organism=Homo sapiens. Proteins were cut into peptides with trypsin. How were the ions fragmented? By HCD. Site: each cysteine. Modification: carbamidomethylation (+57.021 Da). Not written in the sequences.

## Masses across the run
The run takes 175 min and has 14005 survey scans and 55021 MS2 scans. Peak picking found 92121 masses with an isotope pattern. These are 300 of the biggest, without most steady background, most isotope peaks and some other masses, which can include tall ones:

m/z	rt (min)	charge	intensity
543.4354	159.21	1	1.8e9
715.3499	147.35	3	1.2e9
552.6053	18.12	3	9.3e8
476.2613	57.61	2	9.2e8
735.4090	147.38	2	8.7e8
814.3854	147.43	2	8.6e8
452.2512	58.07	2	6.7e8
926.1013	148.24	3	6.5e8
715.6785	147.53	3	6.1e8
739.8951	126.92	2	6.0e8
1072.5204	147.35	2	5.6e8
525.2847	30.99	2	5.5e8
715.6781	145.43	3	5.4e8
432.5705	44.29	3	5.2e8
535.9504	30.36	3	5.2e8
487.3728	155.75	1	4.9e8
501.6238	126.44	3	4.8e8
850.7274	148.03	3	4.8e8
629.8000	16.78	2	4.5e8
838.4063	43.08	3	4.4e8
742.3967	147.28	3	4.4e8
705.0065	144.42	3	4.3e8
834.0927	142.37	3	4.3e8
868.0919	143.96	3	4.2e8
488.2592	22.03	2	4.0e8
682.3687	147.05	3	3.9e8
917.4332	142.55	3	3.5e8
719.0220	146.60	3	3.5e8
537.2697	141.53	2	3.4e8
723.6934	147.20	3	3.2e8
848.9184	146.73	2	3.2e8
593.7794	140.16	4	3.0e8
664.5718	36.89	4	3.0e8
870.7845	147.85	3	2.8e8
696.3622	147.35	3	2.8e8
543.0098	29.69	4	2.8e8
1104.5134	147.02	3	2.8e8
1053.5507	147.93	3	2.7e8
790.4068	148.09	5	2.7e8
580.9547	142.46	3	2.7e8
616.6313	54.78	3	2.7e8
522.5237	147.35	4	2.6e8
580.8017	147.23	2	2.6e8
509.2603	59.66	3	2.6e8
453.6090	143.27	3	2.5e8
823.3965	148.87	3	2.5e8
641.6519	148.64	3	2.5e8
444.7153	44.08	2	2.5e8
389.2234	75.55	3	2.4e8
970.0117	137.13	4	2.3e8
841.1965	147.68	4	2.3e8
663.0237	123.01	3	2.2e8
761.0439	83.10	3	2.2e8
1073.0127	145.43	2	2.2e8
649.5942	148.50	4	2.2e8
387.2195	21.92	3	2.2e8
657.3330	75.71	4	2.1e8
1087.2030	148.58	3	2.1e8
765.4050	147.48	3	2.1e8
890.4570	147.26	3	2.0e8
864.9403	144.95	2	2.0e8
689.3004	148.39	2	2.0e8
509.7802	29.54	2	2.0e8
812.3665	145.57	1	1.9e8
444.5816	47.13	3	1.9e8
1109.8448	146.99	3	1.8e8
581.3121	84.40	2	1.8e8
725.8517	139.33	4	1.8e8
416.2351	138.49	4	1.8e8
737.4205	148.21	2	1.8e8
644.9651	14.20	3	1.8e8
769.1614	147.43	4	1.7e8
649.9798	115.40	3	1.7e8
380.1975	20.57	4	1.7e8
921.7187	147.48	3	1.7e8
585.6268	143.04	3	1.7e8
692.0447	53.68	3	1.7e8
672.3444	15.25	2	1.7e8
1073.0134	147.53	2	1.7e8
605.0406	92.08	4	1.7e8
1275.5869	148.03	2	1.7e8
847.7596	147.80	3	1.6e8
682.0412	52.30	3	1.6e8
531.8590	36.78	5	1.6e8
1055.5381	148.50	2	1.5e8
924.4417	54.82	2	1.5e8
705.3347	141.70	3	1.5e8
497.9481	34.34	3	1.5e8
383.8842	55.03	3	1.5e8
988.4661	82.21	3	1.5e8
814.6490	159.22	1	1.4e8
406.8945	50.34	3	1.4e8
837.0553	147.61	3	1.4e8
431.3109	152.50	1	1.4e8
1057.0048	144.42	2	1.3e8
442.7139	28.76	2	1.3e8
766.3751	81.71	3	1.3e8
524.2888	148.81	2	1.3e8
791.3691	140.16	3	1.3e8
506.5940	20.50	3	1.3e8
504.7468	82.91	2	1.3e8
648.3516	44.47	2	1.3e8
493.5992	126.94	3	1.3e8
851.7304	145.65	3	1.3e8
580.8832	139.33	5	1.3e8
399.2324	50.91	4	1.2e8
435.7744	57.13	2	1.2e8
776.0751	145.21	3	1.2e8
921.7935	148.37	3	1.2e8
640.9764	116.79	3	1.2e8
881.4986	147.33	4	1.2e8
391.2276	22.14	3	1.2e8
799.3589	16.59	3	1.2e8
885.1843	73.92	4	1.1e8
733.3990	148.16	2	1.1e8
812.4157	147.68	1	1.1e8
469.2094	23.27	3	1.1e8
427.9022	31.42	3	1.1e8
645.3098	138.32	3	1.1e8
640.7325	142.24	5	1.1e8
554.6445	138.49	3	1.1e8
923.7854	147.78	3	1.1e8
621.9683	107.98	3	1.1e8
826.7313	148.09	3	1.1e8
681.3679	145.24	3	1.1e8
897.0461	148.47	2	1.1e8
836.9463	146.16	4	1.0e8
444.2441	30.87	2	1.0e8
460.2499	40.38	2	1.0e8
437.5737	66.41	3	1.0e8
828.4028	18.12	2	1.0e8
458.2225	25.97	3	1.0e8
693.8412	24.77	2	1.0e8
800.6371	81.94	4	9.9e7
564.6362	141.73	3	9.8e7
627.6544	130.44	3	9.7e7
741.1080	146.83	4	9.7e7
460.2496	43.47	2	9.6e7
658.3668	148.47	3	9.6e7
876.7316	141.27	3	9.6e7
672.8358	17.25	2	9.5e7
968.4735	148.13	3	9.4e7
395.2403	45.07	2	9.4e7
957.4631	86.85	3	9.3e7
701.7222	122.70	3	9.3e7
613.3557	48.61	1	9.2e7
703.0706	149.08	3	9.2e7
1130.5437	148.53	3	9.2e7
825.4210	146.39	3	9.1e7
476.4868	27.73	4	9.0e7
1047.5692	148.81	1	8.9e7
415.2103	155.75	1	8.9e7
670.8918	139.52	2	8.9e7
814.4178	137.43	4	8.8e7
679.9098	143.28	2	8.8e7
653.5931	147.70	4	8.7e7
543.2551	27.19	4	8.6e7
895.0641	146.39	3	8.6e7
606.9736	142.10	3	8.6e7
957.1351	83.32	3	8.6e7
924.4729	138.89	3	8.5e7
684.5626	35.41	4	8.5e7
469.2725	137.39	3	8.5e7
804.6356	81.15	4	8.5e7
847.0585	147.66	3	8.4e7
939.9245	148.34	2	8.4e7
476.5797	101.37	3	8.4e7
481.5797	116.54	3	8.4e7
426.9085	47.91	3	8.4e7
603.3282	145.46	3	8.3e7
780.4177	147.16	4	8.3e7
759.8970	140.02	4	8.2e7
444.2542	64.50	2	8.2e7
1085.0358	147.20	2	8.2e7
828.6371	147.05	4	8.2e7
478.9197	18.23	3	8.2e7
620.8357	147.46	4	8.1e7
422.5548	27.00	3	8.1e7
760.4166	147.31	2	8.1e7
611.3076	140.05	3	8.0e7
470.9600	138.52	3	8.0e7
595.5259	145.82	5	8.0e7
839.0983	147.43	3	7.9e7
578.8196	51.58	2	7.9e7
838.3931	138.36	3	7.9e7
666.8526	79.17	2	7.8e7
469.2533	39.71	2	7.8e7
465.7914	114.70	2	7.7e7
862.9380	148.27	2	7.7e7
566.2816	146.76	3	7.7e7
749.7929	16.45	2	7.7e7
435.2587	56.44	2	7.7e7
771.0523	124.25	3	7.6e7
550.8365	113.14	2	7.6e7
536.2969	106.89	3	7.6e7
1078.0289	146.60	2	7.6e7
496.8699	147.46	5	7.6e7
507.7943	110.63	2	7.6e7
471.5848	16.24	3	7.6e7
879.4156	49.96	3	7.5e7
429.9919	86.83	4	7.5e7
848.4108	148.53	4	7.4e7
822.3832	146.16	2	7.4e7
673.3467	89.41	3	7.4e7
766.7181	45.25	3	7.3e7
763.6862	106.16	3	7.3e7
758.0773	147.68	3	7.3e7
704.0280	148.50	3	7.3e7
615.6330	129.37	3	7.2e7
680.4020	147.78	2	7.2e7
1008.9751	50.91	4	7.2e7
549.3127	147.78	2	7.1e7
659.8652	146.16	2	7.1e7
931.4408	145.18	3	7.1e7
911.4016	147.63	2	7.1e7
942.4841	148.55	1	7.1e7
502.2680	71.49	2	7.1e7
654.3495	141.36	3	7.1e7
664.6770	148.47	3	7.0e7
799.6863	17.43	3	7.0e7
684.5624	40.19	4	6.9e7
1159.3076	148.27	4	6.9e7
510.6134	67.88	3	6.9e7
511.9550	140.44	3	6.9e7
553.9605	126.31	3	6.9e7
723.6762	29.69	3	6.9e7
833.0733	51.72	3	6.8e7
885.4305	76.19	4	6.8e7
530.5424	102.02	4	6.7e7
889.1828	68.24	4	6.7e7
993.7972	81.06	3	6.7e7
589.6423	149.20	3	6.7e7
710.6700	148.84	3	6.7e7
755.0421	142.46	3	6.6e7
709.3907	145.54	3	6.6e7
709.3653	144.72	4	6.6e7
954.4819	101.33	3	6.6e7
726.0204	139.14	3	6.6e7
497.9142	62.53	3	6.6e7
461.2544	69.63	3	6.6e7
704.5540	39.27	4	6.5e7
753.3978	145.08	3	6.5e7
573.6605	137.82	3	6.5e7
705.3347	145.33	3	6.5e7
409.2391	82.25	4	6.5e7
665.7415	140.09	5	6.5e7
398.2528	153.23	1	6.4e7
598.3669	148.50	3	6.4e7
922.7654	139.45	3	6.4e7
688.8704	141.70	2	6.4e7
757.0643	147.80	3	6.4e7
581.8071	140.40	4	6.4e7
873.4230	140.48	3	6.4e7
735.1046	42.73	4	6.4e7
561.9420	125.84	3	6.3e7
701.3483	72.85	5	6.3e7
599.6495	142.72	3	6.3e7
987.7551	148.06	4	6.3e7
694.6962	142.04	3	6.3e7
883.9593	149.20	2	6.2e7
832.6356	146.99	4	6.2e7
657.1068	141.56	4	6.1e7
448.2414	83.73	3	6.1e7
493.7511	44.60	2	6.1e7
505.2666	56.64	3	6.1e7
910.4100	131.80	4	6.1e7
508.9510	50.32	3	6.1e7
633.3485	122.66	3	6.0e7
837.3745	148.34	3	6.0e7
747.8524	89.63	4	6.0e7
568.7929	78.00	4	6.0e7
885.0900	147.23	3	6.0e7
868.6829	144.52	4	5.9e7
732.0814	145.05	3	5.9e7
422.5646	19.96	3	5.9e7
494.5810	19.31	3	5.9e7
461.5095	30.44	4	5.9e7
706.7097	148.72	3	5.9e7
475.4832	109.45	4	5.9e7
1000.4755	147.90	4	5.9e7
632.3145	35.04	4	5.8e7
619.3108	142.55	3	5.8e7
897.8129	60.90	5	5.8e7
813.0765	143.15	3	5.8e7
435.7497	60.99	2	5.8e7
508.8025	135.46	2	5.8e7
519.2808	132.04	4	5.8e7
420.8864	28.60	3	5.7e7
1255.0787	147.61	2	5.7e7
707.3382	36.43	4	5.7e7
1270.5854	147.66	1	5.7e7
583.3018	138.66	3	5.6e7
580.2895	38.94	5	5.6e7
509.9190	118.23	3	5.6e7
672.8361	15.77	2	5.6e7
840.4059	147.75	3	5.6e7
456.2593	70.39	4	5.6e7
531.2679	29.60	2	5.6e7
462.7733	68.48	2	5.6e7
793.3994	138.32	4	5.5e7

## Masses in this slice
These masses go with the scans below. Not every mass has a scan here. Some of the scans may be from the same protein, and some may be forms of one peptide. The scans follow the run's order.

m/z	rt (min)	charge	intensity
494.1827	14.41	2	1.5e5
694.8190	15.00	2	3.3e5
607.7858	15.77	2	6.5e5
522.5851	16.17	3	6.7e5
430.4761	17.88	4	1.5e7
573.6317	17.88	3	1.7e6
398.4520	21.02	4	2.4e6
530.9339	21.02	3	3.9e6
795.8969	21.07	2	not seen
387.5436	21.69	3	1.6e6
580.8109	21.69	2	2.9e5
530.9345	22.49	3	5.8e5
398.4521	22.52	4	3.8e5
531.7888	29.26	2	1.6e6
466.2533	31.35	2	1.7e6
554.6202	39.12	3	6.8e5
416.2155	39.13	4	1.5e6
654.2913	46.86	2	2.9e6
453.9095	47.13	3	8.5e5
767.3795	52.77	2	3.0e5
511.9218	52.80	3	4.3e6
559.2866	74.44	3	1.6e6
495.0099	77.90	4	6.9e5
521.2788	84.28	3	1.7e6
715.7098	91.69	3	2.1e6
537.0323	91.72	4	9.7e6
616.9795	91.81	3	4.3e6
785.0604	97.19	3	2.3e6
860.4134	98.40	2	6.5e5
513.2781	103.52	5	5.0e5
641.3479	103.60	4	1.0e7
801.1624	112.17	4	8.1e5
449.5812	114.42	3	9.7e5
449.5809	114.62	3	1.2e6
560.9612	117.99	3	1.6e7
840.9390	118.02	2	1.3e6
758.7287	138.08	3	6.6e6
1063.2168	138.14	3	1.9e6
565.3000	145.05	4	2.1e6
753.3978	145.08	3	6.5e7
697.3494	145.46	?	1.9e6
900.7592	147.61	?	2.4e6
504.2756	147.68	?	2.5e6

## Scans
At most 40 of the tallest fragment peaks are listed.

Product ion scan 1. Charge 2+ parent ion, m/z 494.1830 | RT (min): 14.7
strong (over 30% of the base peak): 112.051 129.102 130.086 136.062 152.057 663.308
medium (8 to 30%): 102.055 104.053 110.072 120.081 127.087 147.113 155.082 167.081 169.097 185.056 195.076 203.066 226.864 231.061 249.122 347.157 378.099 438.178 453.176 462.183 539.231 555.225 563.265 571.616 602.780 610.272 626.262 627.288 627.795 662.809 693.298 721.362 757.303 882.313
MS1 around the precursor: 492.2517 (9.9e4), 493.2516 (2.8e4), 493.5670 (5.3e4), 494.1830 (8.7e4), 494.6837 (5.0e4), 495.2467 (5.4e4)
Likeliest peptide: DDM[Oxidation]ATCMK, probability 0.95
Protein: 14-3-3 protein theta (YWHAQ, P27348)
Fragment ions: 104.053 M immonium; 129.102 y1-H2O; 130.086 y1-NH3; 147.113 y1; 203.066 a2; 231.061 b2; 378.099 b3; 438.178 y3; 462.183 prec-CH4SO²⁺; 539.231 y4; 610.272 y5; 757.303 y6

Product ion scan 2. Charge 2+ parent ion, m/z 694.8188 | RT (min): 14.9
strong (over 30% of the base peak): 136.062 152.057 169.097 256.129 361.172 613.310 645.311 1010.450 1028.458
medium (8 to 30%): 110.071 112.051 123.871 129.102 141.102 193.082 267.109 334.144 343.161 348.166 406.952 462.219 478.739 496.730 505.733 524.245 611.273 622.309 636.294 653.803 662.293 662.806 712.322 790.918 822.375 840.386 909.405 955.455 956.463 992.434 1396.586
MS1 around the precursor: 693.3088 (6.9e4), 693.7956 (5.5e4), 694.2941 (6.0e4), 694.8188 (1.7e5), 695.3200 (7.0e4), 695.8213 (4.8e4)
Likeliest peptide: HEVSASTQSTPASS, probability 0.99
Protein: Spectrin beta chain, non-erythrocytic 1 (SPTBN1, Q01082)
Fragment ions: 110.071 H immonium; 141.102 int(PA-CO); 169.097 int(PA); 193.082 y2; 256.129 int(PAS); 267.109 b2; 343.161 y4-H2O; 348.166 b3-H2O; 361.172 y4; 462.219 y5; 505.733 b10-H2O²⁺; 524.245 b5; 611.273 b6; 712.322 b7; 822.375 b8-H2O; 840.386 b8; 909.405 b9-H2O; 1010.450 b10-H2O; 1028.458 b10

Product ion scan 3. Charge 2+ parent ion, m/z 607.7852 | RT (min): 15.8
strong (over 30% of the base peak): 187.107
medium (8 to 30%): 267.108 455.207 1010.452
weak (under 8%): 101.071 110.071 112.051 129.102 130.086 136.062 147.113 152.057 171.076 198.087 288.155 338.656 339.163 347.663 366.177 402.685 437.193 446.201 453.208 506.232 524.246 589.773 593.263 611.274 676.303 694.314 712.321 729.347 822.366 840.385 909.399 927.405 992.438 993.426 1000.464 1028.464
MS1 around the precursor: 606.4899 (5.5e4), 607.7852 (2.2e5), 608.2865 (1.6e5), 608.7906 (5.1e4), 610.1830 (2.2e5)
Against scan 2, the neutral mass is about 174.07 Da lighter. Recurring here: scan 2's b2, b5, b6, b7, b8 and b10. Moved by the same mass: scan 2's y4 to 187.107 (y2 here), y5 to 288.155 (y3 here).
Likeliest peptide: HEVSASTQSTPA, probability 0.99
Protein: Spectrin beta chain, non-erythrocytic 1 (SPTBN1, Q01082)
Fragment ions: 101.071 Q immonium; 110.071 H immonium; 187.107 y2; 267.108 b2; 288.155 y3; 347.663 b7-H2O²⁺; 366.177 b3; 453.208 b4; 455.207 b9-H2O²⁺; 506.232 b5-H2O; 524.246 b5; 593.263 b6-H2O; 611.274 b6; 694.314 b7-H2O; 712.321 b7; 822.366 b8-H2O; 840.385 b8; 909.399 b9-H2O; 927.405 b9; 1000.464 a10; 1010.452 b10-H2O; 1028.464 b10

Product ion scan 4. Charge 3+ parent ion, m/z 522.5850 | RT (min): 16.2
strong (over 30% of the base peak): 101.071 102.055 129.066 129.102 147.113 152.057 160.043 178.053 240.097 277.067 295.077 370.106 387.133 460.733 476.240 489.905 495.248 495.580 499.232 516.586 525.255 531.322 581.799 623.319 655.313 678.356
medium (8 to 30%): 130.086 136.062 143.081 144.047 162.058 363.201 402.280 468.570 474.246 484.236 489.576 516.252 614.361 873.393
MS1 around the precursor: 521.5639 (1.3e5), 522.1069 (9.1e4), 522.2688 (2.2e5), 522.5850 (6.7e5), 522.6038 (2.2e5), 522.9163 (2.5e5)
Likeliest peptide: QQM[Oxidation]LENQM[Oxidation]EVRK, probability 0.99
Protein: Spectrin beta chain, non-erythrocytic 1 (SPTBN1, Q01082)
Fragment ions: 101.071 a1; 102.055 E immonium; 129.102 y1-H2O; 130.086 y1-NH3; 147.113 y1; 240.097 b2-NH3; 387.133 b3-NH3; 402.280 y3; 460.733 y7²⁺; 499.232 b4-H2O; 516.252 y8-H2O²⁺; 516.586 prec-H2O³⁺; 525.255 y8²⁺; 531.322 y4; 581.799 y9²⁺; 614.361 y5-CH4SO; 655.313 y10²⁺; 678.356 y5

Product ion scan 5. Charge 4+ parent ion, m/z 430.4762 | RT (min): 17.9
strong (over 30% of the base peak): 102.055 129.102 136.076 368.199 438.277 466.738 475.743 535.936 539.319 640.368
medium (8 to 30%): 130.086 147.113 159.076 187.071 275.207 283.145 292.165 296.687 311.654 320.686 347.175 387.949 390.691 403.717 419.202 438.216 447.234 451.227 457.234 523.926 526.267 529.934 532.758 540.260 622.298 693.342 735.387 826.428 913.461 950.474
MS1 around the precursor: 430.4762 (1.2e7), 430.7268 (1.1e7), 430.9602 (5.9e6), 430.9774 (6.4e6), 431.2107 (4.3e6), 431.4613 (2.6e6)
Likeliest peptide: LGHRGVDASGETTYKK, probability 0.99
Protein: Phosphatidylinositol 4-phosphate 5-kinase type-1 gamma (PIP5K1C, O60331)
Fragment ions: 102.055 E immonium; 129.102 y1-H2O; 130.086 y1-NH3; 136.076 Y immonium; 147.113 y1; 159.076 int(AS); 187.071 int(DA); 275.207 y2; 292.165 int(YK); 320.686 y5²⁺; 368.199 b7²⁺; 387.949 y14⁴⁺; 403.717 b8²⁺; 447.234 b9²⁺; 457.234 y8²⁺; 466.738 b10-H2O²⁺; 475.743 b10²⁺; 535.936 y15³⁺; 539.319 y4; 540.260 b11²⁺; 640.368 y5; 735.387 b7; 826.428 y7; 913.461 y8; 950.474 b10

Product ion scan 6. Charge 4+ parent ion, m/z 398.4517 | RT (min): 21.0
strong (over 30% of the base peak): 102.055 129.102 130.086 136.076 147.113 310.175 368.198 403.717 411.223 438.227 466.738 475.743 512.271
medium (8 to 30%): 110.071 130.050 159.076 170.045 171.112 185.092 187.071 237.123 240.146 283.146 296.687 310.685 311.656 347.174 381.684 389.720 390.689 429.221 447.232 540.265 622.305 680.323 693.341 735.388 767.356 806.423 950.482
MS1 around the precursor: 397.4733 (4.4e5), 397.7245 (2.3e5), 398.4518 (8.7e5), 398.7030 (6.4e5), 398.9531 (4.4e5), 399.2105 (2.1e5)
Against scan 5, this peptide measures about 128.10 Da lighter. Shared peaks include scan 5's b7, b7²⁺, b8²⁺, b9²⁺, b10, b10²⁺, b11²⁺ and y1. Shifted by that mass: scan 5's y4 to 411.223 (y3 here), y5 to 512.271 (y4 here).
Likeliest peptide: LGHRGVDASGETTYK, probability 0.99
Protein: Phosphatidylinositol 4-phosphate 5-kinase type-1 gamma (PIP5K1C, O60331)
Fragment ions: 102.055 E immonium; 110.071 H immonium; 129.102 y1-H2O; 130.086 y1-NH3; 136.076 Y immonium; 147.113 y1; 159.076 int(AS); 171.112 b2; 187.071 int(DA); 310.175 y2; 310.685 b6²⁺; 368.198 b7²⁺; 403.717 b8²⁺; 411.223 y3; 438.227 b9-H2O²⁺; 447.232 b9²⁺; 466.738 b10-H2O²⁺; 475.743 b10²⁺; 512.271 y4; 540.265 b11²⁺; 680.323 y6-H2O; 735.388 b7; 767.356 y7-H2O; 806.423 b8; 950.482 b10

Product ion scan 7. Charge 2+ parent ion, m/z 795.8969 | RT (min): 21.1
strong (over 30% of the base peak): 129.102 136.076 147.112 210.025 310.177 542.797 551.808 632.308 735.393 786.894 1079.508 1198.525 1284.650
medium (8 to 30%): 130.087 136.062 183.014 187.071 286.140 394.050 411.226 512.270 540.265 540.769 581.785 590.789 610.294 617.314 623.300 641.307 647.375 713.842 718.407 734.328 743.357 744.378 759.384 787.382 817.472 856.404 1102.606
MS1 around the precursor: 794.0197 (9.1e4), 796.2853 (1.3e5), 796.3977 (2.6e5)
The same neutral mass as scan 6, in a different charge state and at about the same time. The peaks in common include scan 6's b7, b11²⁺, y1, y2, y3 and y4.
Likeliest peptide: LGHRGVDASGETTYK, probability 0.90
Protein: Phosphatidylinositol 4-phosphate 5-kinase type-1 gamma (PIP5K1C, O60331)
Fragment ions: 129.102 y1-H2O; 130.087 y1-NH3; 136.076 Y immonium; 147.112 y1; 187.071 int(DA); 286.140 int(VDA); 310.177 y2; 411.226 y3; 512.270 y4; 540.265 b11²⁺; 581.785 b12-H2O²⁺; 590.789 b12²⁺; 623.300 y5-H2O; 632.308 b13-H2O²⁺; 641.307 y5; 713.842 b14-H2O²⁺; 735.393 b7; 786.894 prec-H2O²⁺; 787.382 prec-NH3²⁺; 856.404 y8; 1079.508 b11

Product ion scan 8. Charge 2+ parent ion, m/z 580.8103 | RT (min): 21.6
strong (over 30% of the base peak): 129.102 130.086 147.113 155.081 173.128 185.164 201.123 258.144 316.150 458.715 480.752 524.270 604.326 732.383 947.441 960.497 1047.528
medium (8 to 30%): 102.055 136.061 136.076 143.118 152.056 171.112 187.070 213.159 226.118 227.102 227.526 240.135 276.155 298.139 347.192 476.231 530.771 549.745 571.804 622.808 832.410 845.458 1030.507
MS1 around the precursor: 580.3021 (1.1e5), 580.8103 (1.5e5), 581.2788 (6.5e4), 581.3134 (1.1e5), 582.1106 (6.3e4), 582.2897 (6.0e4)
Likeliest peptide: LSDLQKEAEK, probability 0.99
Protein: Spectrin beta chain, non-erythrocytic 1 (SPTBN1, Q01082)
Fragment ions: 102.055 E immonium; 129.102 y1-H2O; 130.086 y1-NH3; 147.113 y1; 173.128 a2; 201.123 b2; 258.144 y2-H2O; 276.155 y2; 298.139 b3-H2O; 316.150 b3; 347.192 y3; 476.231 y4; 480.752 y8²⁺; 524.270 y9²⁺; 571.804 prec-H2O²⁺; 604.326 y5; 732.383 y6; 960.497 y8; 1030.507 y9-NH3; 1047.528 y9

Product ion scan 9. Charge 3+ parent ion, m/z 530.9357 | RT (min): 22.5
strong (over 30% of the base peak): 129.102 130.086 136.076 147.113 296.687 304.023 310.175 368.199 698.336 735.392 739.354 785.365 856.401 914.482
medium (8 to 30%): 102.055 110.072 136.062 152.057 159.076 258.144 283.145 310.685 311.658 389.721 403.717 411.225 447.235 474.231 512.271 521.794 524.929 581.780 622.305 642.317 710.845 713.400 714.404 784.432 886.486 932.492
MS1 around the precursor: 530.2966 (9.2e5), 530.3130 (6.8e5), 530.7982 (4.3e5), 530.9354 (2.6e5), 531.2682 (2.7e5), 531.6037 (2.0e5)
The same neutral mass as scan 7, at another charge. The peaks in common include scan 7's b7, y1, y2, y3, y4 and y8.
Likeliest peptide: LGHRGVDASGETTYK, probability 0.99
Protein: Phosphatidylinositol 4-phosphate 5-kinase type-1 gamma (PIP5K1C, O60331)
Fragment ions: 102.055 E immonium; 110.072 H immonium; 129.102 y1-H2O; 130.086 y1-NH3; 136.076 Y immonium; 147.113 y1; 159.076 int(AS); 310.175 y2; 310.685 b6²⁺; 368.199 b7²⁺; 403.717 b8²⁺; 411.225 y3; 447.235 b9²⁺; 474.231 y13³⁺; 512.271 y4; 524.929 prec-H2O³⁺; 581.780 b12-H2O²⁺; 642.317 y12²⁺; 698.336 y6; 710.845 y13²⁺; 735.392 b7; 739.354 y14²⁺; 785.365 y7; 856.401 y8

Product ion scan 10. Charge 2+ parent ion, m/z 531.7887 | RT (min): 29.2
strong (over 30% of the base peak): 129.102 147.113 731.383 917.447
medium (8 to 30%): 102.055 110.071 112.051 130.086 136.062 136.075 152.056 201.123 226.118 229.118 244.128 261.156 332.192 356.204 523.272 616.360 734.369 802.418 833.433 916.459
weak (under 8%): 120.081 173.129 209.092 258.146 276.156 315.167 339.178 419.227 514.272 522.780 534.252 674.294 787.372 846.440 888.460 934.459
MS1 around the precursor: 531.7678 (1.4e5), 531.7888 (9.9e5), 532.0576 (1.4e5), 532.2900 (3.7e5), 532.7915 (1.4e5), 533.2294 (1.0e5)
Likeliest peptide: AQRLFDANK, probability 0.99
Protein: Spectrin beta chain, non-erythrocytic 1 (SPTBN1, Q01082)
Fragment ions: 120.081 F immonium; 129.102 y1-H2O; 130.086 y1-NH3; 147.113 y1; 244.128 y2-NH3; 261.156 y2; 315.167 y3-NH3; 332.192 y3; 339.178 b3-NH3; 356.204 b3; 522.780 prec-H2O²⁺; 523.272 prec-NH3²⁺; 616.360 b5; 731.383 b6; 802.418 b7; 846.440 y7-NH3; 916.459 b8

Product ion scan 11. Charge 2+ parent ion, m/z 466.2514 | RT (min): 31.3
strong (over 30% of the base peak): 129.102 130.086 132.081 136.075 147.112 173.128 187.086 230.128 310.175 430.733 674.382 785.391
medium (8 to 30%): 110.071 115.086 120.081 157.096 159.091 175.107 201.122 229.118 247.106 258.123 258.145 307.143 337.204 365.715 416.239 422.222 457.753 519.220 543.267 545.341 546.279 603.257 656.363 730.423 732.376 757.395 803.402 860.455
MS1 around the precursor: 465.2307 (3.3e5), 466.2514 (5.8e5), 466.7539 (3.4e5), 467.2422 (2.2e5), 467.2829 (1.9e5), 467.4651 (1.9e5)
Likeliest peptide: AWERLEK, probability 0.99
Protein: Spectrin beta chain, non-erythrocytic 1 (SPTBN1, Q01082) (or a close relative)
Fragment ions: 129.102 y1-H2O; 130.086 y1-NH3; 147.112 y1; 159.091 W immonium; 230.128 a2; 258.123 b2; 258.145 y2-H2O; 422.222 y6-NH3²⁺; 430.733 y6²⁺; 543.267 b4; 545.341 y4; 674.382 y5; 757.395 a6; 785.391 b6; 860.455 y6

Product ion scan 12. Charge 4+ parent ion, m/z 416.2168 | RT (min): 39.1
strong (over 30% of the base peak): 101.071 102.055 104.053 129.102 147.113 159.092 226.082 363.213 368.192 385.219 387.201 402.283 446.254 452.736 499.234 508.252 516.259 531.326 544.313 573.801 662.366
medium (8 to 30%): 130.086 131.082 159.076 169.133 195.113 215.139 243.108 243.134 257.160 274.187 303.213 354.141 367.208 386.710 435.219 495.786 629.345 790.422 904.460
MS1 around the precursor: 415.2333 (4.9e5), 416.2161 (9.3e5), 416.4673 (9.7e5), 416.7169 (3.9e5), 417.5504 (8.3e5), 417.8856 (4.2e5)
Compared with scan 4, this peptide measures about 96.10 Da heavier. Shared peaks include scan 4's y1, y3 and y4.
Likeliest peptide: KQQMLENQMEVRK, probability 0.99
Protein: Spectrin beta chain, non-erythrocytic 1 (SPTBN1, Q01082)
Fragment ions: 101.071 Q immonium; 102.055 E immonium; 104.053 M immonium; 129.102 y1-H2O; 130.086 y1-NH3; 147.113 y1; 215.139 int(LE-CO); 243.108 int(NQ); 243.134 int(LE); 257.160 b2; 303.213 y2; 367.208 b3-H2O; 368.192 b3-NH3; 385.219 b3; 386.710 y6-H2O²⁺; 387.201 y6-NH3²⁺; 402.283 y3; 452.736 y7²⁺; 499.234 b4-NH3; 508.252 y8-H2O²⁺; 516.259 b4; 531.326 y4; 573.801 y9²⁺; 629.345 b5; 662.366 y5; 790.422 y6; 904.460 y7

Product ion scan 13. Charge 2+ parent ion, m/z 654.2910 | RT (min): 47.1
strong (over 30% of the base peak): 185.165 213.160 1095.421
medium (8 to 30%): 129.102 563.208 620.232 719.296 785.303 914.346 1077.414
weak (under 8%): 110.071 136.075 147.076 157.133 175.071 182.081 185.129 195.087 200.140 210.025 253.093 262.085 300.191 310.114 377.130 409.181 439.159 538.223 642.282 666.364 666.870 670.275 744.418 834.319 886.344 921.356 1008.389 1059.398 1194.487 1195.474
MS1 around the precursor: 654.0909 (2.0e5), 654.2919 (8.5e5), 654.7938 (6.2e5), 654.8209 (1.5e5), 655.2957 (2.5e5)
Likeliest peptide: IVSSSDVGHDEY, probability 0.99
Protein: Spectrin beta chain, non-erythrocytic 1 (SPTBN1, Q01082)
Fragment ions: 110.071 H immonium; 136.075 Y immonium; 147.076 int(SS-CO); 175.071 int(SS); 182.081 y1; 185.165 a2; 195.087 int(GH); 213.160 b2; 253.093 int(HD); 300.191 b3; 310.114 int(GHD); 377.130 int(SSSD); 409.181 int(DVGH); 439.159 int(GHDE); 563.208 y4; 620.232 y5; 719.296 y6; 834.319 y7; 921.356 y8; 1008.389 y9; 1077.414 y10-H2O; 1095.421 y10; 1194.487 y11

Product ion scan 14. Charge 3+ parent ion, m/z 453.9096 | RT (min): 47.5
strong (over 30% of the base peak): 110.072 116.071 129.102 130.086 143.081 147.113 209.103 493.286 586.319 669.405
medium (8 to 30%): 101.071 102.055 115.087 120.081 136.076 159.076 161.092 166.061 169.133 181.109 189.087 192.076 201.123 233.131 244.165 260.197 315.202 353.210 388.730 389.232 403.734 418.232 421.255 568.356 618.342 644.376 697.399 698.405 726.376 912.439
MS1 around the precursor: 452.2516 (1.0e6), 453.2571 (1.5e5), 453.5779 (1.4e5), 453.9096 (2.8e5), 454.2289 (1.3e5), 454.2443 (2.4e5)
Likeliest peptide: STGEPTREIELK, probability 0.90
Protein: Testis-expressed protein 2 (TEX2, Q8IWB9)
Fragment ions: 102.055 E immonium; 129.102 y1-H2O; 130.086 y1-NH3; 147.113 y1; 161.092 a2; 189.087 b2; 260.197 y2; 493.286 y8²⁺; 586.319 y10²⁺; 726.376 int(PTREIE)

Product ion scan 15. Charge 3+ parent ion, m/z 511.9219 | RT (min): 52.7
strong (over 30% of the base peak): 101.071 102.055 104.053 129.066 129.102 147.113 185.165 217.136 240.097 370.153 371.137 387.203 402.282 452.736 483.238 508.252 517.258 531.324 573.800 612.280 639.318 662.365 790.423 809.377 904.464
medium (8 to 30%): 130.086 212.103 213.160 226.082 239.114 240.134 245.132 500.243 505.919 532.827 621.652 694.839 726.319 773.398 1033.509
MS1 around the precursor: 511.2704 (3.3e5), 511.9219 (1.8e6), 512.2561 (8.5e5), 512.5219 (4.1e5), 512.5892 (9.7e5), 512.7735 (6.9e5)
Against scan 4, this peptide measures about 31.99 Da lighter. Recurring here: that scan's y1, y3 and y4. Moved by the same mass, divided by the ion's charge: that scan's y10²⁺ to 639.318.
Likeliest peptide: QQMLENQMEVRK, probability 0.99
Protein: Spectrin beta chain, non-erythrocytic 1 (SPTBN1, Q01082)
Fragment ions: 101.071 a1; 102.055 E immonium; 104.053 M immonium; 129.102 y1-H2O; 130.086 y1-NH3; 147.113 y1; 217.136 int(ML-CO); 239.114 b2-H2O; 240.097 b2-NH3; 245.132 int(ML); 370.153 b3-H2O; 371.137 b3-NH3; 387.203 y6-NH3²⁺; 402.282 y3; 452.736 y7²⁺; 483.238 b4-H2O; 505.919 prec-H2O³⁺; 508.252 y8-H2O²⁺; 517.258 y8²⁺; 531.324 y4; 573.800 y9²⁺; 612.280 b5-H2O; 639.318 y10²⁺; 662.365 y5; 694.839 y11-NH3²⁺; 726.319 b6-H2O; 773.398 y6-NH3; 790.423 y6; 904.464 y7; 1033.509 y8

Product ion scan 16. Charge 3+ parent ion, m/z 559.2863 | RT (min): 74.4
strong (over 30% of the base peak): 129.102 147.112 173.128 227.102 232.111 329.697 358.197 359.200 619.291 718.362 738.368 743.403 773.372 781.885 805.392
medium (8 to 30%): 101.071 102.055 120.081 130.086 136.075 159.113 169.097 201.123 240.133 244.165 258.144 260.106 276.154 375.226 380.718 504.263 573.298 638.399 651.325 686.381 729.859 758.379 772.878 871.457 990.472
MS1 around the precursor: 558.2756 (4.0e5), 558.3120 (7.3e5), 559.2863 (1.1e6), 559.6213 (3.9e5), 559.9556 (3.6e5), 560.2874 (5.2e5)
Likeliest peptide: LSSREIGQSVDEVEK, probability 0.99
Protein: Spectrin beta chain, non-erythrocytic 1 (SPTBN1, Q01082)
Fragment ions: 101.071 Q immonium; 102.055 E immonium; 129.102 y1-H2O; 130.086 y1-NH3; 147.112 y1; 173.128 a2; 201.123 b2; 258.144 y2-H2O; 276.154 y2; 358.197 y3-NH3; 375.226 y3; 504.263 y4; 573.298 b5; 619.291 y5; 651.325 b12²⁺; 686.381 b6; 718.362 y6; 729.859 y13-NH3²⁺; 738.368 y13²⁺; 743.403 b7; 772.878 y14-H2O²⁺; 773.372 y14-NH3²⁺; 781.885 y14²⁺; 805.392 y7; 871.457 b8; 990.472 y9

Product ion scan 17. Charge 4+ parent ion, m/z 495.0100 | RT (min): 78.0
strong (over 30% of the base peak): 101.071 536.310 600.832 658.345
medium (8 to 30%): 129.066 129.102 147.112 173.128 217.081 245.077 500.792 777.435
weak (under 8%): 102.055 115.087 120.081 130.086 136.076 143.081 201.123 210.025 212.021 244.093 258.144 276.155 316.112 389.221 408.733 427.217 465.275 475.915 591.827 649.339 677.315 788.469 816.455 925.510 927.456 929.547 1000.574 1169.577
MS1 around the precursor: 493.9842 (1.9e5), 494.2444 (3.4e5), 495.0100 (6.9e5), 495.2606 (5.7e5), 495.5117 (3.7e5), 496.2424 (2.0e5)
Likeliest peptide: AAPTEVLSMTAQPGPGHGKK, probability 0.60
Protein: Phosphatidylinositol 4-phosphate 5-kinase type-1 gamma (PIP5K1C, O60331), if the peptide is right
Fragment ions: 101.071 Q immonium; 102.055 E immonium; 115.087 a2; 129.102 y1-H2O; 130.086 y1-NH3; 143.081 b2; 147.112 y1; 389.221 y8²⁺; 777.435 y8

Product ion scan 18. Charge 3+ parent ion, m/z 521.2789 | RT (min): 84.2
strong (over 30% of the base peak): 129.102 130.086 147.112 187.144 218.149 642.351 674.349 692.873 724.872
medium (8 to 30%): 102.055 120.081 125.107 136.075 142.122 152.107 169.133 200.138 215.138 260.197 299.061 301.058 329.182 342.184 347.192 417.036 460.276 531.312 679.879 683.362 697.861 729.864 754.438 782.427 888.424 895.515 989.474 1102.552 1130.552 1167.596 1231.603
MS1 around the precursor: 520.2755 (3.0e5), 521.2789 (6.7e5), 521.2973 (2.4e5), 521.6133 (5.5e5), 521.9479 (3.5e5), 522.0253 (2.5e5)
Likeliest peptide: LTGM[Oxidation]ERDLVAIEAK, probability 0.99
Protein: Spectrin beta chain, non-erythrocytic 1 (SPTBN1, Q01082)
Fragment ions: 102.055 E immonium; 129.102 y1-H2O; 130.086 y1-NH3; 147.112 y1; 187.144 a2; 200.138 y2-H2O; 215.138 b2; 218.149 y2; 329.182 y3-H2O; 347.192 y3; 460.276 y4; 531.312 y5; 642.351 y12-CH4SO²⁺; 674.349 y12²⁺; 692.873 y13-CH4SO²⁺; 724.872 y13²⁺; 1102.552 b10

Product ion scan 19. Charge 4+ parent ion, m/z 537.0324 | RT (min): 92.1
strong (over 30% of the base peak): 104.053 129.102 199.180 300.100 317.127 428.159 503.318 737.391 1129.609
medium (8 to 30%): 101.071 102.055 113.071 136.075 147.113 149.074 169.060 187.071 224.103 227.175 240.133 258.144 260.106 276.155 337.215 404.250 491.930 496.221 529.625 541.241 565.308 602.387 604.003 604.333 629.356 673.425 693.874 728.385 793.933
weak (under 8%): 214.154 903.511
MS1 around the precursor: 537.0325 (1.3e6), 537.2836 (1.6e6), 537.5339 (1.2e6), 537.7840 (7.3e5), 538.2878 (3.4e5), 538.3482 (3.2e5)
Likeliest peptide: EGMQLISEKPETEAVVKEK, probability 0.99
Protein: Spectrin beta chain, non-erythrocytic 1 (SPTBN1, Q01082)
Fragment ions: 101.071 Q immonium; 102.055 a1; 104.053 M immonium; 129.102 y1-H2O; 147.113 y1; 169.060 b2-H2O; 187.071 b2; 199.180 int(LI-CO); 227.175 int(LI); 258.144 y2-H2O; 260.106 int(MQ); 276.155 y2; 300.100 b3-H2O; 317.127 int(GMQ); 337.215 y6²⁺; 404.250 y3; 428.159 b4-H2O; 491.930 y13³⁺; 503.318 y4; 529.625 y14³⁺; 541.241 b5-H2O; 565.308 y10²⁺; 602.387 y5; 629.356 y11²⁺; 673.425 y6; 693.874 y12²⁺; 728.385 y13-H2O²⁺; 737.391 y13²⁺; 793.933 y14²⁺; 903.511 y8; 1129.609 y10

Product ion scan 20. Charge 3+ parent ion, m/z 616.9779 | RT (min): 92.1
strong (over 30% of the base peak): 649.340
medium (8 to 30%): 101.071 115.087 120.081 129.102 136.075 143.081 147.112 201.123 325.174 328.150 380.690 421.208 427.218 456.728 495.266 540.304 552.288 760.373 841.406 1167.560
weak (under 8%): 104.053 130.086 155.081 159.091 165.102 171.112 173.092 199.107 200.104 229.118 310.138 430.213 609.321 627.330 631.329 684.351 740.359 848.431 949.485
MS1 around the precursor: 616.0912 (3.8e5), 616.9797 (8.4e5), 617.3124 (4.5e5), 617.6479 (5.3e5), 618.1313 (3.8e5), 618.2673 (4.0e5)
Likeliest peptide: AAPTEVLSMTAQPGPGHGK, probability 0.90
Protein: Phosphatidylinositol 4-phosphate 5-kinase type-1 gamma (PIP5K1C, O60331)
Fragment ions: 101.071 Q immonium; 104.053 M immonium; 115.087 a2; 129.102 y1-H2O; 130.086 y1-NH3; 143.081 b2; 147.112 y1; 155.081 int(PG); 171.112 int(PT-CO); 173.092 int(TA); 199.107 int(PT); 200.104 int(AQ); 201.123 int(LS); 229.118 int(EV); 310.138 int(PTE-H2O); 325.174 y7²⁺; 328.150 int(PTE); 380.690 y8-NH3²⁺; 427.218 int(PTEV); 495.266 y5; 540.304 int(PTEVL); 552.288 y6; 627.330 int(PTEVLS); 649.340 y7; 760.373 y8-NH3; 848.431 y9; 949.485 y10; 1167.560 y12

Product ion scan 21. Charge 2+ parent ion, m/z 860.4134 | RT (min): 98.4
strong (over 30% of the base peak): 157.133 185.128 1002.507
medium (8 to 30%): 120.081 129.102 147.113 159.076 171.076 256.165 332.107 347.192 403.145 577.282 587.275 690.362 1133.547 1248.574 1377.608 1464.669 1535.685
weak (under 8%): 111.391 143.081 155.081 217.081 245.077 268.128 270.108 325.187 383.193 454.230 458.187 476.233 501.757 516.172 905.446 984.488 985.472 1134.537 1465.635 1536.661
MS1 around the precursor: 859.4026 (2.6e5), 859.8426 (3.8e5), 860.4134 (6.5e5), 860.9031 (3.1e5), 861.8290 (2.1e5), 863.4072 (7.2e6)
Likeliest peptide: AIASEDMPNTLTEAEK, probability 0.90
Protein: Spectrin beta chain, non-erythrocytic 1 (SPTBN1, Q01082)
Fragment ions: 129.102 y1-H2O; 147.113 y1; 157.133 a2; 159.076 int(AS); 185.128 b2; 217.081 int(SE); 245.077 int(ED); 256.165 b3; 325.187 b4-H2O; 332.107 int(SED); 347.192 y3; 403.145 int(ASED); 454.230 b5-H2O; 476.233 y4; 501.757 y9²⁺; 577.282 y5; 690.362 y6; 984.488 y9-H2O; 985.472 y9-NH3; 1002.507 y9; 1133.547 y10; 1248.574 y11; 1377.608 y12; 1535.685 y14

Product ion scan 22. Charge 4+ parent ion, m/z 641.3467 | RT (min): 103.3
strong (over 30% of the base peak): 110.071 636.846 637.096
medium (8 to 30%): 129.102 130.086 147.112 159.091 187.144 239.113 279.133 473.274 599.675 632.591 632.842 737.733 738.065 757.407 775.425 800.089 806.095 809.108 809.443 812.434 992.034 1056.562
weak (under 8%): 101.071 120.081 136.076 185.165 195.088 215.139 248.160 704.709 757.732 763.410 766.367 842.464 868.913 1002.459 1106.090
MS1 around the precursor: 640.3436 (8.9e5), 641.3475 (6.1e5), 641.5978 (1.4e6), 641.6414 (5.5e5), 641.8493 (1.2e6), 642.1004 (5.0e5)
Likeliest peptide: HTLVEADIGIQAERVRGVNASAQK, probability 0.90
Protein: Spectrin beta chain, non-erythrocytic 1 (SPTBN1, Q01082)
Fragment ions: 101.071 Q immonium; 110.071 H immonium; 129.102 y1-H2O; 130.086 y1-NH3; 147.112 y1; 187.144 int(TL-CO); 215.139 int(TL); 239.113 b2; 599.675 y17³⁺; 636.846 prec-H2O⁴⁺; 637.096 prec-NH3⁴⁺; 704.709 y20³⁺; 737.733 y21³⁺; 738.065 y21³⁺ 13C; 757.407 y14²⁺; 763.410 b22³⁺; 766.367 b7; 775.425 y22³⁺; 806.095 b23³⁺; 809.108 y23³⁺; 809.443 y23³⁺ 13C; 842.464 y16²⁺; 992.034 y19²⁺; 1056.562 y20²⁺; 1106.090 y21²⁺

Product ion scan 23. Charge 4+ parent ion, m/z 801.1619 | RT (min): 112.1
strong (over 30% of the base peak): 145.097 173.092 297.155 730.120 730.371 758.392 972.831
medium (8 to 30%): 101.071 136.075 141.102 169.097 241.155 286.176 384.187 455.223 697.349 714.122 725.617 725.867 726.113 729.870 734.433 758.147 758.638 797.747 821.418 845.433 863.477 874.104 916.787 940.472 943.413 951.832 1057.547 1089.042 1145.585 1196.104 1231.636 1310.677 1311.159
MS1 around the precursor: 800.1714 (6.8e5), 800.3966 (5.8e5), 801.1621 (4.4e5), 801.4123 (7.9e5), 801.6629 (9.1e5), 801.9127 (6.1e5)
Likeliest peptide: TALPAQSAATLPARTQETPSAQM[Oxidation]EGFLNRK, probability 0.90
Protein: Spectrin beta chain, non-erythrocytic 1 (SPTBN1, Q01082)
Fragment ions: 101.071 Q immonium; 141.102 int(PA-CO); 145.097 a2; 169.097 int(PA); 173.092 b2; 286.176 b3; 297.155 int(PAQ); 384.187 int(PAQS); 455.223 int(PAQSA); 697.349 y12²⁺; 729.870 y27⁴⁺; 730.120 y27⁴⁺ 13C; 730.371 y27⁴⁺ 13C2; 734.433 y6; 758.147 y28⁴⁺; 758.392 y28⁴⁺ 13C; 758.638 y28⁴⁺ 13C2; 797.747 y21³⁺; 821.418 y22³⁺; 845.433 b17-H2O²⁺; 863.477 y7; 874.104 y24³⁺; 916.787 y25³⁺; 940.472 y26³⁺; 972.831 y27³⁺; 1089.042 y19²⁺; 1145.585 y20²⁺; 1196.104 y21²⁺; 1231.636 y22²⁺; 1310.677 y24²⁺

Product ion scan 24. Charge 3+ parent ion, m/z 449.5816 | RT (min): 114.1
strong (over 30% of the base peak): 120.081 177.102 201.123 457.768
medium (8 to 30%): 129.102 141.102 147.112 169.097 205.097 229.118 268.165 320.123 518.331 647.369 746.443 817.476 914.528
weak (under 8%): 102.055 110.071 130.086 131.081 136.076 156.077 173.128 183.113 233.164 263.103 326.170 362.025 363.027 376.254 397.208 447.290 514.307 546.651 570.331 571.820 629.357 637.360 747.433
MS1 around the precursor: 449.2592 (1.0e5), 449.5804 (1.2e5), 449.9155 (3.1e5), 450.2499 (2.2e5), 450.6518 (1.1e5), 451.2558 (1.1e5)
Likeliest peptide: GFDLPAVEAATKK, probability 0.99
Protein: Spectrin beta chain, non-erythrocytic 1 (SPTBN1, Q01082)
Fragment ions: 102.055 E immonium; 120.081 F immonium; 129.102 y1-H2O; 130.086 y1-NH3; 141.102 int(PA-CO); 147.112 y1; 169.097 int(PA); 177.102 a2; 201.123 int(DL-CO); 205.097 b2; 229.118 int(DL); 263.103 int(FD); 268.165 int(PAV); 320.123 b3; 326.170 int(DLP); 376.254 y3; 397.208 int(DLPA); 447.290 y4; 457.768 y9²⁺; 514.307 y10²⁺; 518.331 y5; 571.820 y11²⁺; 629.357 y6-H2O; 647.369 y6; 746.443 y7; 817.476 y8; 914.528 y9

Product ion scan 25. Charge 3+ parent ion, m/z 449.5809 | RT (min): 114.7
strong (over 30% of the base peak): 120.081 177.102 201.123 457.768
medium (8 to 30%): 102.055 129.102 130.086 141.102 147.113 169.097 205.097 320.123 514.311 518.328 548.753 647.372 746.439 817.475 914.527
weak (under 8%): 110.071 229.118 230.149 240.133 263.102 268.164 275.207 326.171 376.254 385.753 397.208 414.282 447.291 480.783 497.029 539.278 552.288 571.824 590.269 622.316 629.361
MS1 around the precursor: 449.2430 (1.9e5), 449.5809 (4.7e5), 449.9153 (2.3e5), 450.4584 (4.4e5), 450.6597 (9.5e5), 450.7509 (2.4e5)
Same precursor as scan 24. The peaks in common include scan 24's y5, y6, y7, y8, y9, y9²⁺, y10²⁺ and y11²⁺.
Likeliest peptide: GFDLPAVEAATKK, probability 0.99
Protein: Spectrin beta chain, non-erythrocytic 1 (SPTBN1, Q01082)
Fragment ions: 102.055 E immonium; 120.081 F immonium; 129.102 y1-H2O; 130.086 y1-NH3; 141.102 int(PA-CO); 147.113 y1; 169.097 int(PA); 177.102 a2; 201.123 int(DL-CO); 205.097 b2; 229.118 int(DL); 230.149 int(TK); 263.102 int(FD); 268.164 int(PAV); 275.207 y2; 320.123 b3; 326.171 int(DLP); 376.254 y3; 397.208 int(DLPA); 447.291 y4; 457.768 y9²⁺; 514.311 y10²⁺; 518.328 y5; 539.278 int(PAVEAA); 571.824 y11²⁺; 629.361 y6-H2O; 647.372 y6; 746.439 y7; 817.475 y8; 914.527 y9

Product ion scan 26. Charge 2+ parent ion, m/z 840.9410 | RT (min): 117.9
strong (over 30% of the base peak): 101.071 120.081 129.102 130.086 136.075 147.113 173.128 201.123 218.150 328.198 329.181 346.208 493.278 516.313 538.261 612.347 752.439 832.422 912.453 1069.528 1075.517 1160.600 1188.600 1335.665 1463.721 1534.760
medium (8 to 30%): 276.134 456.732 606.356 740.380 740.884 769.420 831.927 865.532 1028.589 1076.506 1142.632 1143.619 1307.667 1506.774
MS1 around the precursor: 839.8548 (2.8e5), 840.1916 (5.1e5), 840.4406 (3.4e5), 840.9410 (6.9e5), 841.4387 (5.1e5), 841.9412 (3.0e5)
Likeliest peptide: LRLNDGNEYLFQAK, probability 0.99
Protein: Spectrin beta chain, non-erythrocytic 1 (SPTBN1, Q01082)
Fragment ions: 101.071 Q immonium; 120.081 F immonium; 129.102 y1-H2O; 130.086 y1-NH3; 136.075 Y immonium; 147.113 y1; 201.123 y2-NH3; 218.150 y2; 276.134 int(FQ); 328.198 y3-H2O; 329.181 y3-NH3; 346.208 y3; 456.732 b8²⁺; 493.278 y4; 538.261 b9²⁺; 606.356 y5; 612.347 b5; 769.420 y6; 831.927 prec-H2O²⁺; 832.422 prec-NH3²⁺; 912.453 b8; 1069.528 y9; 1075.517 b9; 1160.600 a10; 1188.600 b10; 1307.667 a11; 1335.665 b11; 1463.721 b12; 1506.774 a13; 1534.760 b13

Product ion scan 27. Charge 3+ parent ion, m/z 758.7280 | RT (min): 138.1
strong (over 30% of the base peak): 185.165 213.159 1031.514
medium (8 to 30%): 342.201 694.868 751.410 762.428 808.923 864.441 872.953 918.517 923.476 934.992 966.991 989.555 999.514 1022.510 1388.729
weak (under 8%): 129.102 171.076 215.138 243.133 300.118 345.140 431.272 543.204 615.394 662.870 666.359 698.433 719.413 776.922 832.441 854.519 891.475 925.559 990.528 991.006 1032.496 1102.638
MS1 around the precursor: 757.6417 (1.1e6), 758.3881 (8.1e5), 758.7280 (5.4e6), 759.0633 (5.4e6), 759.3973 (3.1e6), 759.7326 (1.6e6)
Likeliest peptide: VIESTQDLGNDLAGVM[Oxidation]ALQRK, probability 0.99
Protein: Spectrin beta chain, non-erythrocytic 1 (SPTBN1, Q01082)
Fragment ions: 129.102 y1-H2O; 185.165 a2; 213.159 b2; 215.138 int(IE-CO); 243.133 int(IE); 342.201 b3; 345.140 int(TQD); 431.272 y3; 615.394 y5; 662.870 y13-CH4SO²⁺; 666.359 y12²⁺; 694.868 y13²⁺; 698.433 y6-CH4SO; 719.413 y14-CH4SO²⁺; 751.410 y14²⁺; 762.428 y6; 776.922 y15-CH4SO²⁺; 808.923 y15²⁺; 854.519 y8-CH4SO; 864.441 y16-NH3²⁺; 872.953 y16²⁺; 891.475 y17-CH4SO²⁺; 918.517 y8; 923.476 y17²⁺; 925.559 y9-CH4SO; 934.992 y18-CH4SO²⁺; 966.991 y18²⁺; 989.555 y9; 999.514 y19-CH4SO²⁺; 1022.510 y19-H2O²⁺; 1031.514 y19²⁺; 1102.638 y10; 1388.729 y13

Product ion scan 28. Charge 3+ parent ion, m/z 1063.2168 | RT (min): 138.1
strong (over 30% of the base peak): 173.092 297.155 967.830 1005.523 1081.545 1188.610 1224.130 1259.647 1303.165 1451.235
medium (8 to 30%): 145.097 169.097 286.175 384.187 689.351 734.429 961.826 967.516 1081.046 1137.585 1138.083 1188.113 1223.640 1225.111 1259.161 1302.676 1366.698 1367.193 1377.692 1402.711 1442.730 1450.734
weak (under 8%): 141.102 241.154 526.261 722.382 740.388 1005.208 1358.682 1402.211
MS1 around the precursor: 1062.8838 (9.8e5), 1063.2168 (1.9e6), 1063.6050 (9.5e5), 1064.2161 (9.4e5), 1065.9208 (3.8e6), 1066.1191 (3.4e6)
Likeliest peptide: TALPAQSAATLPARTQETPSAQMEGFLNRK selected as M+2, probability 0.85; alternatively TALPAQSAATLPARTQ[Deamidated]ETPSAQMEGFLNRK selected as M+1, probability 0.05
Either deamidation, or the instrument picked a heavier isotope.
Protein: Spectrin beta chain, non-erythrocytic 1 (SPTBN1, Q01082)
Fragment ions, taking the likeliest candidate: 145.097 a2; 173.092 b2; 286.175 b3; 297.155 int(PAQ); 384.187 int(PAQS); 526.261 int(PAQSAA); 689.351 y12²⁺; 722.382 b8-H2O; 734.429 y6; 740.388 b8; 1081.046 y19²⁺; 1081.545 y19²⁺ 13C; 1137.585 y20²⁺; 1138.083 y20²⁺ 13C; 1188.113 y21²⁺; 1188.610 y21²⁺ 13C; 1223.640 y22²⁺; 1259.161 y23²⁺; 1302.676 y24²⁺; 1366.698 y25²⁺; 1367.193 y25²⁺ 13C; 1377.692 y12; 1402.211 y26²⁺; 1402.711 y26²⁺ 13C; 1450.734 y27²⁺; 1451.235 y27²⁺ 13C

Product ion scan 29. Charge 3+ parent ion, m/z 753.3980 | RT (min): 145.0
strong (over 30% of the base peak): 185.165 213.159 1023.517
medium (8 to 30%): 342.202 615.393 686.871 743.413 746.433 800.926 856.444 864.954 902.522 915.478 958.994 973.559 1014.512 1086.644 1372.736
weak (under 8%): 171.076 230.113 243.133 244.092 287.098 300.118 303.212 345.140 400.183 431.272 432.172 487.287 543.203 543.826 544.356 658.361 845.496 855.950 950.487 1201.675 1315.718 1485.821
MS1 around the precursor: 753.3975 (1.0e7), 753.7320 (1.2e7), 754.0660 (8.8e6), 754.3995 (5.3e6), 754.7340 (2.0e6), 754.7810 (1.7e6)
Against scan 27, this peptide measures about 15.99 Da lighter. The peaks in common include that scan's b2, b3, y3 and y5. Shifted by that mass, divided by the ion's charge: that scan's y6 to 746.433, y8 to 902.522, y9 to 973.559, y10 to 1086.644, y12²⁺ to 658.361.
Likeliest peptide: VIESTQDLGNDLAGVMALQRK, probability 0.99
Protein: Spectrin beta chain, non-erythrocytic 1 (SPTBN1, Q01082)
Fragment ions: 185.165 a2; 213.159 b2; 230.113 int(TQ); 243.133 int(IE); 244.092 int(QD); 287.098 int(GND); 303.212 y2; 342.202 b3; 345.140 int(TQD); 400.183 int(DLGN); 431.272 y3; 432.172 int(STQD); 487.287 y9²⁺; 543.826 y10²⁺; 544.356 y4; 615.393 y5; 658.361 y12²⁺; 686.871 y13²⁺; 743.413 y14²⁺; 746.433 y6; 800.926 y15²⁺; 845.496 y7; 855.950 y16-H2O²⁺; 856.444 y16-NH3²⁺; 864.954 y16²⁺; 902.522 y8; 915.478 y17²⁺; 950.487 y18-NH3²⁺; 958.994 y18²⁺; 973.559 y9; 1014.512 y19-H2O²⁺; 1023.517 y19²⁺; 1086.644 y10; 1201.675 y11; 1315.718 y12; 1372.736 y13; 1485.821 y14

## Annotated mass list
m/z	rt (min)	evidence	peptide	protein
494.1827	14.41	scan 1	DDM[Oxidation]ATCMK	YWHAQ
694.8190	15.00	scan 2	HEVSASTQSTPASS	SPTBN1
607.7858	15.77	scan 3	HEVSASTQSTPA	SPTBN1
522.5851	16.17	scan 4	QQM[Oxidation]LENQM[Oxidation]EVRK	SPTBN1
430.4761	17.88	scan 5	LGHRGVDASGETTYKK	PIP5K1C
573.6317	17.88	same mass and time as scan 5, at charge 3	LGHRGVDASGETTYKK	PIP5K1C
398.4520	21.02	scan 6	LGHRGVDASGETTYK	PIP5K1C
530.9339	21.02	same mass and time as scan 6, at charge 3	LGHRGVDASGETTYK	PIP5K1C
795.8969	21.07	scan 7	LGHRGVDASGETTYK	PIP5K1C
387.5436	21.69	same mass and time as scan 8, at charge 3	LSDLQKEAEK	SPTBN1
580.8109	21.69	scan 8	LSDLQKEAEK	SPTBN1
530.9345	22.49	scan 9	LGHRGVDASGETTYK	PIP5K1C
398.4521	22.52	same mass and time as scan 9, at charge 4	LGHRGVDASGETTYK	PIP5K1C
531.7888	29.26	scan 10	AQRLFDANK	SPTBN1
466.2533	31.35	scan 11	AWERLEK	SPTBN1 (or a close relative)
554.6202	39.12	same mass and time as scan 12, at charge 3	KQQMLENQMEVRK	SPTBN1
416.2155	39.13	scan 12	KQQMLENQMEVRK	SPTBN1
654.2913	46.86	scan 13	IVSSSDVGHDEY	SPTBN1
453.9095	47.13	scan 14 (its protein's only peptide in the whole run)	STGEPTREIELK	TEX2 (rests on one peptide)
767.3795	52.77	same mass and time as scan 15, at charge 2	QQMLENQMEVRK	SPTBN1
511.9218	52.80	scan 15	QQMLENQMEVRK	SPTBN1
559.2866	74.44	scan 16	LSSREIGQSVDEVEK	SPTBN1
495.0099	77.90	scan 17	AAPTEVLSMTAQPGPGHGKK (uncertain)	PIP5K1C, if the peptide is right
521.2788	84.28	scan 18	LTGM[Oxidation]ERDLVAIEAK	SPTBN1
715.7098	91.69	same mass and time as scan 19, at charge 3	EGMQLISEKPETEAVVKEK	SPTBN1
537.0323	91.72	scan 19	EGMQLISEKPETEAVVKEK	SPTBN1
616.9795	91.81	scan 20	AAPTEVLSMTAQPGPGHGK	PIP5K1C
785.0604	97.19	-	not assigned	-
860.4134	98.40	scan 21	AIASEDMPNTLTEAEK	SPTBN1
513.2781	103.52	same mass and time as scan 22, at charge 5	HTLVEADIGIQAERVRGVNASAQK	SPTBN1
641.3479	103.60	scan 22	HTLVEADIGIQAERVRGVNASAQK	SPTBN1
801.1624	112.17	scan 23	TALPAQSAATLPARTQETPSAQM[Oxidation]EGFLNRK	SPTBN1
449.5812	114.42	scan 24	GFDLPAVEAATKK	SPTBN1
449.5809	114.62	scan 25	GFDLPAVEAATKK	SPTBN1
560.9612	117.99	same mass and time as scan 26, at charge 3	LRLNDGNEYLFQAK	SPTBN1
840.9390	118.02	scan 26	LRLNDGNEYLFQAK	SPTBN1
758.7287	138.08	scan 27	VIESTQDLGNDLAGVM[Oxidation]ALQRK	SPTBN1
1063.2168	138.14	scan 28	TALPAQSAATLPARTQETPSAQMEGFLNRK selected as M+2	SPTBN1
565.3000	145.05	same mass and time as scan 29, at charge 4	VIESTQDLGNDLAGVMALQRK	SPTBN1
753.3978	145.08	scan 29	VIESTQDLGNDLAGVMALQRK	SPTBN1
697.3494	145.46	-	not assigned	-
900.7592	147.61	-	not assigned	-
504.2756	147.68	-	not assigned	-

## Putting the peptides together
- Scans 2, 3, 4, 8, 10, 11, 12, 13, 15, 16, 18, 19, 21, 22, 23, 24, 25, 26, 27, 28 and 29: 17 peptides of Spectrin beta chain, non-erythrocytic 1 (SPTBN1, Q01082). These scans cover residues 395-401, 451-463, 570-593, 766-777, 977-1021, 1084-1099, 1336-1354, 1373-1381, 1421-1433, 2040-2054, 2178-2207, 2277-2290 and 2311-2324 of its 2364 residues. 1 of the peptides could also come from a close relative.
- Scans 5, 6, 7, 9 and 20: 3 peptides of Phosphatidylinositol 4-phosphate 5-kinase type-1 gamma (PIP5K1C, O60331). These scans cover residues 38-56 and 58-73 of its 668 residues. Scan 17 may belong here too.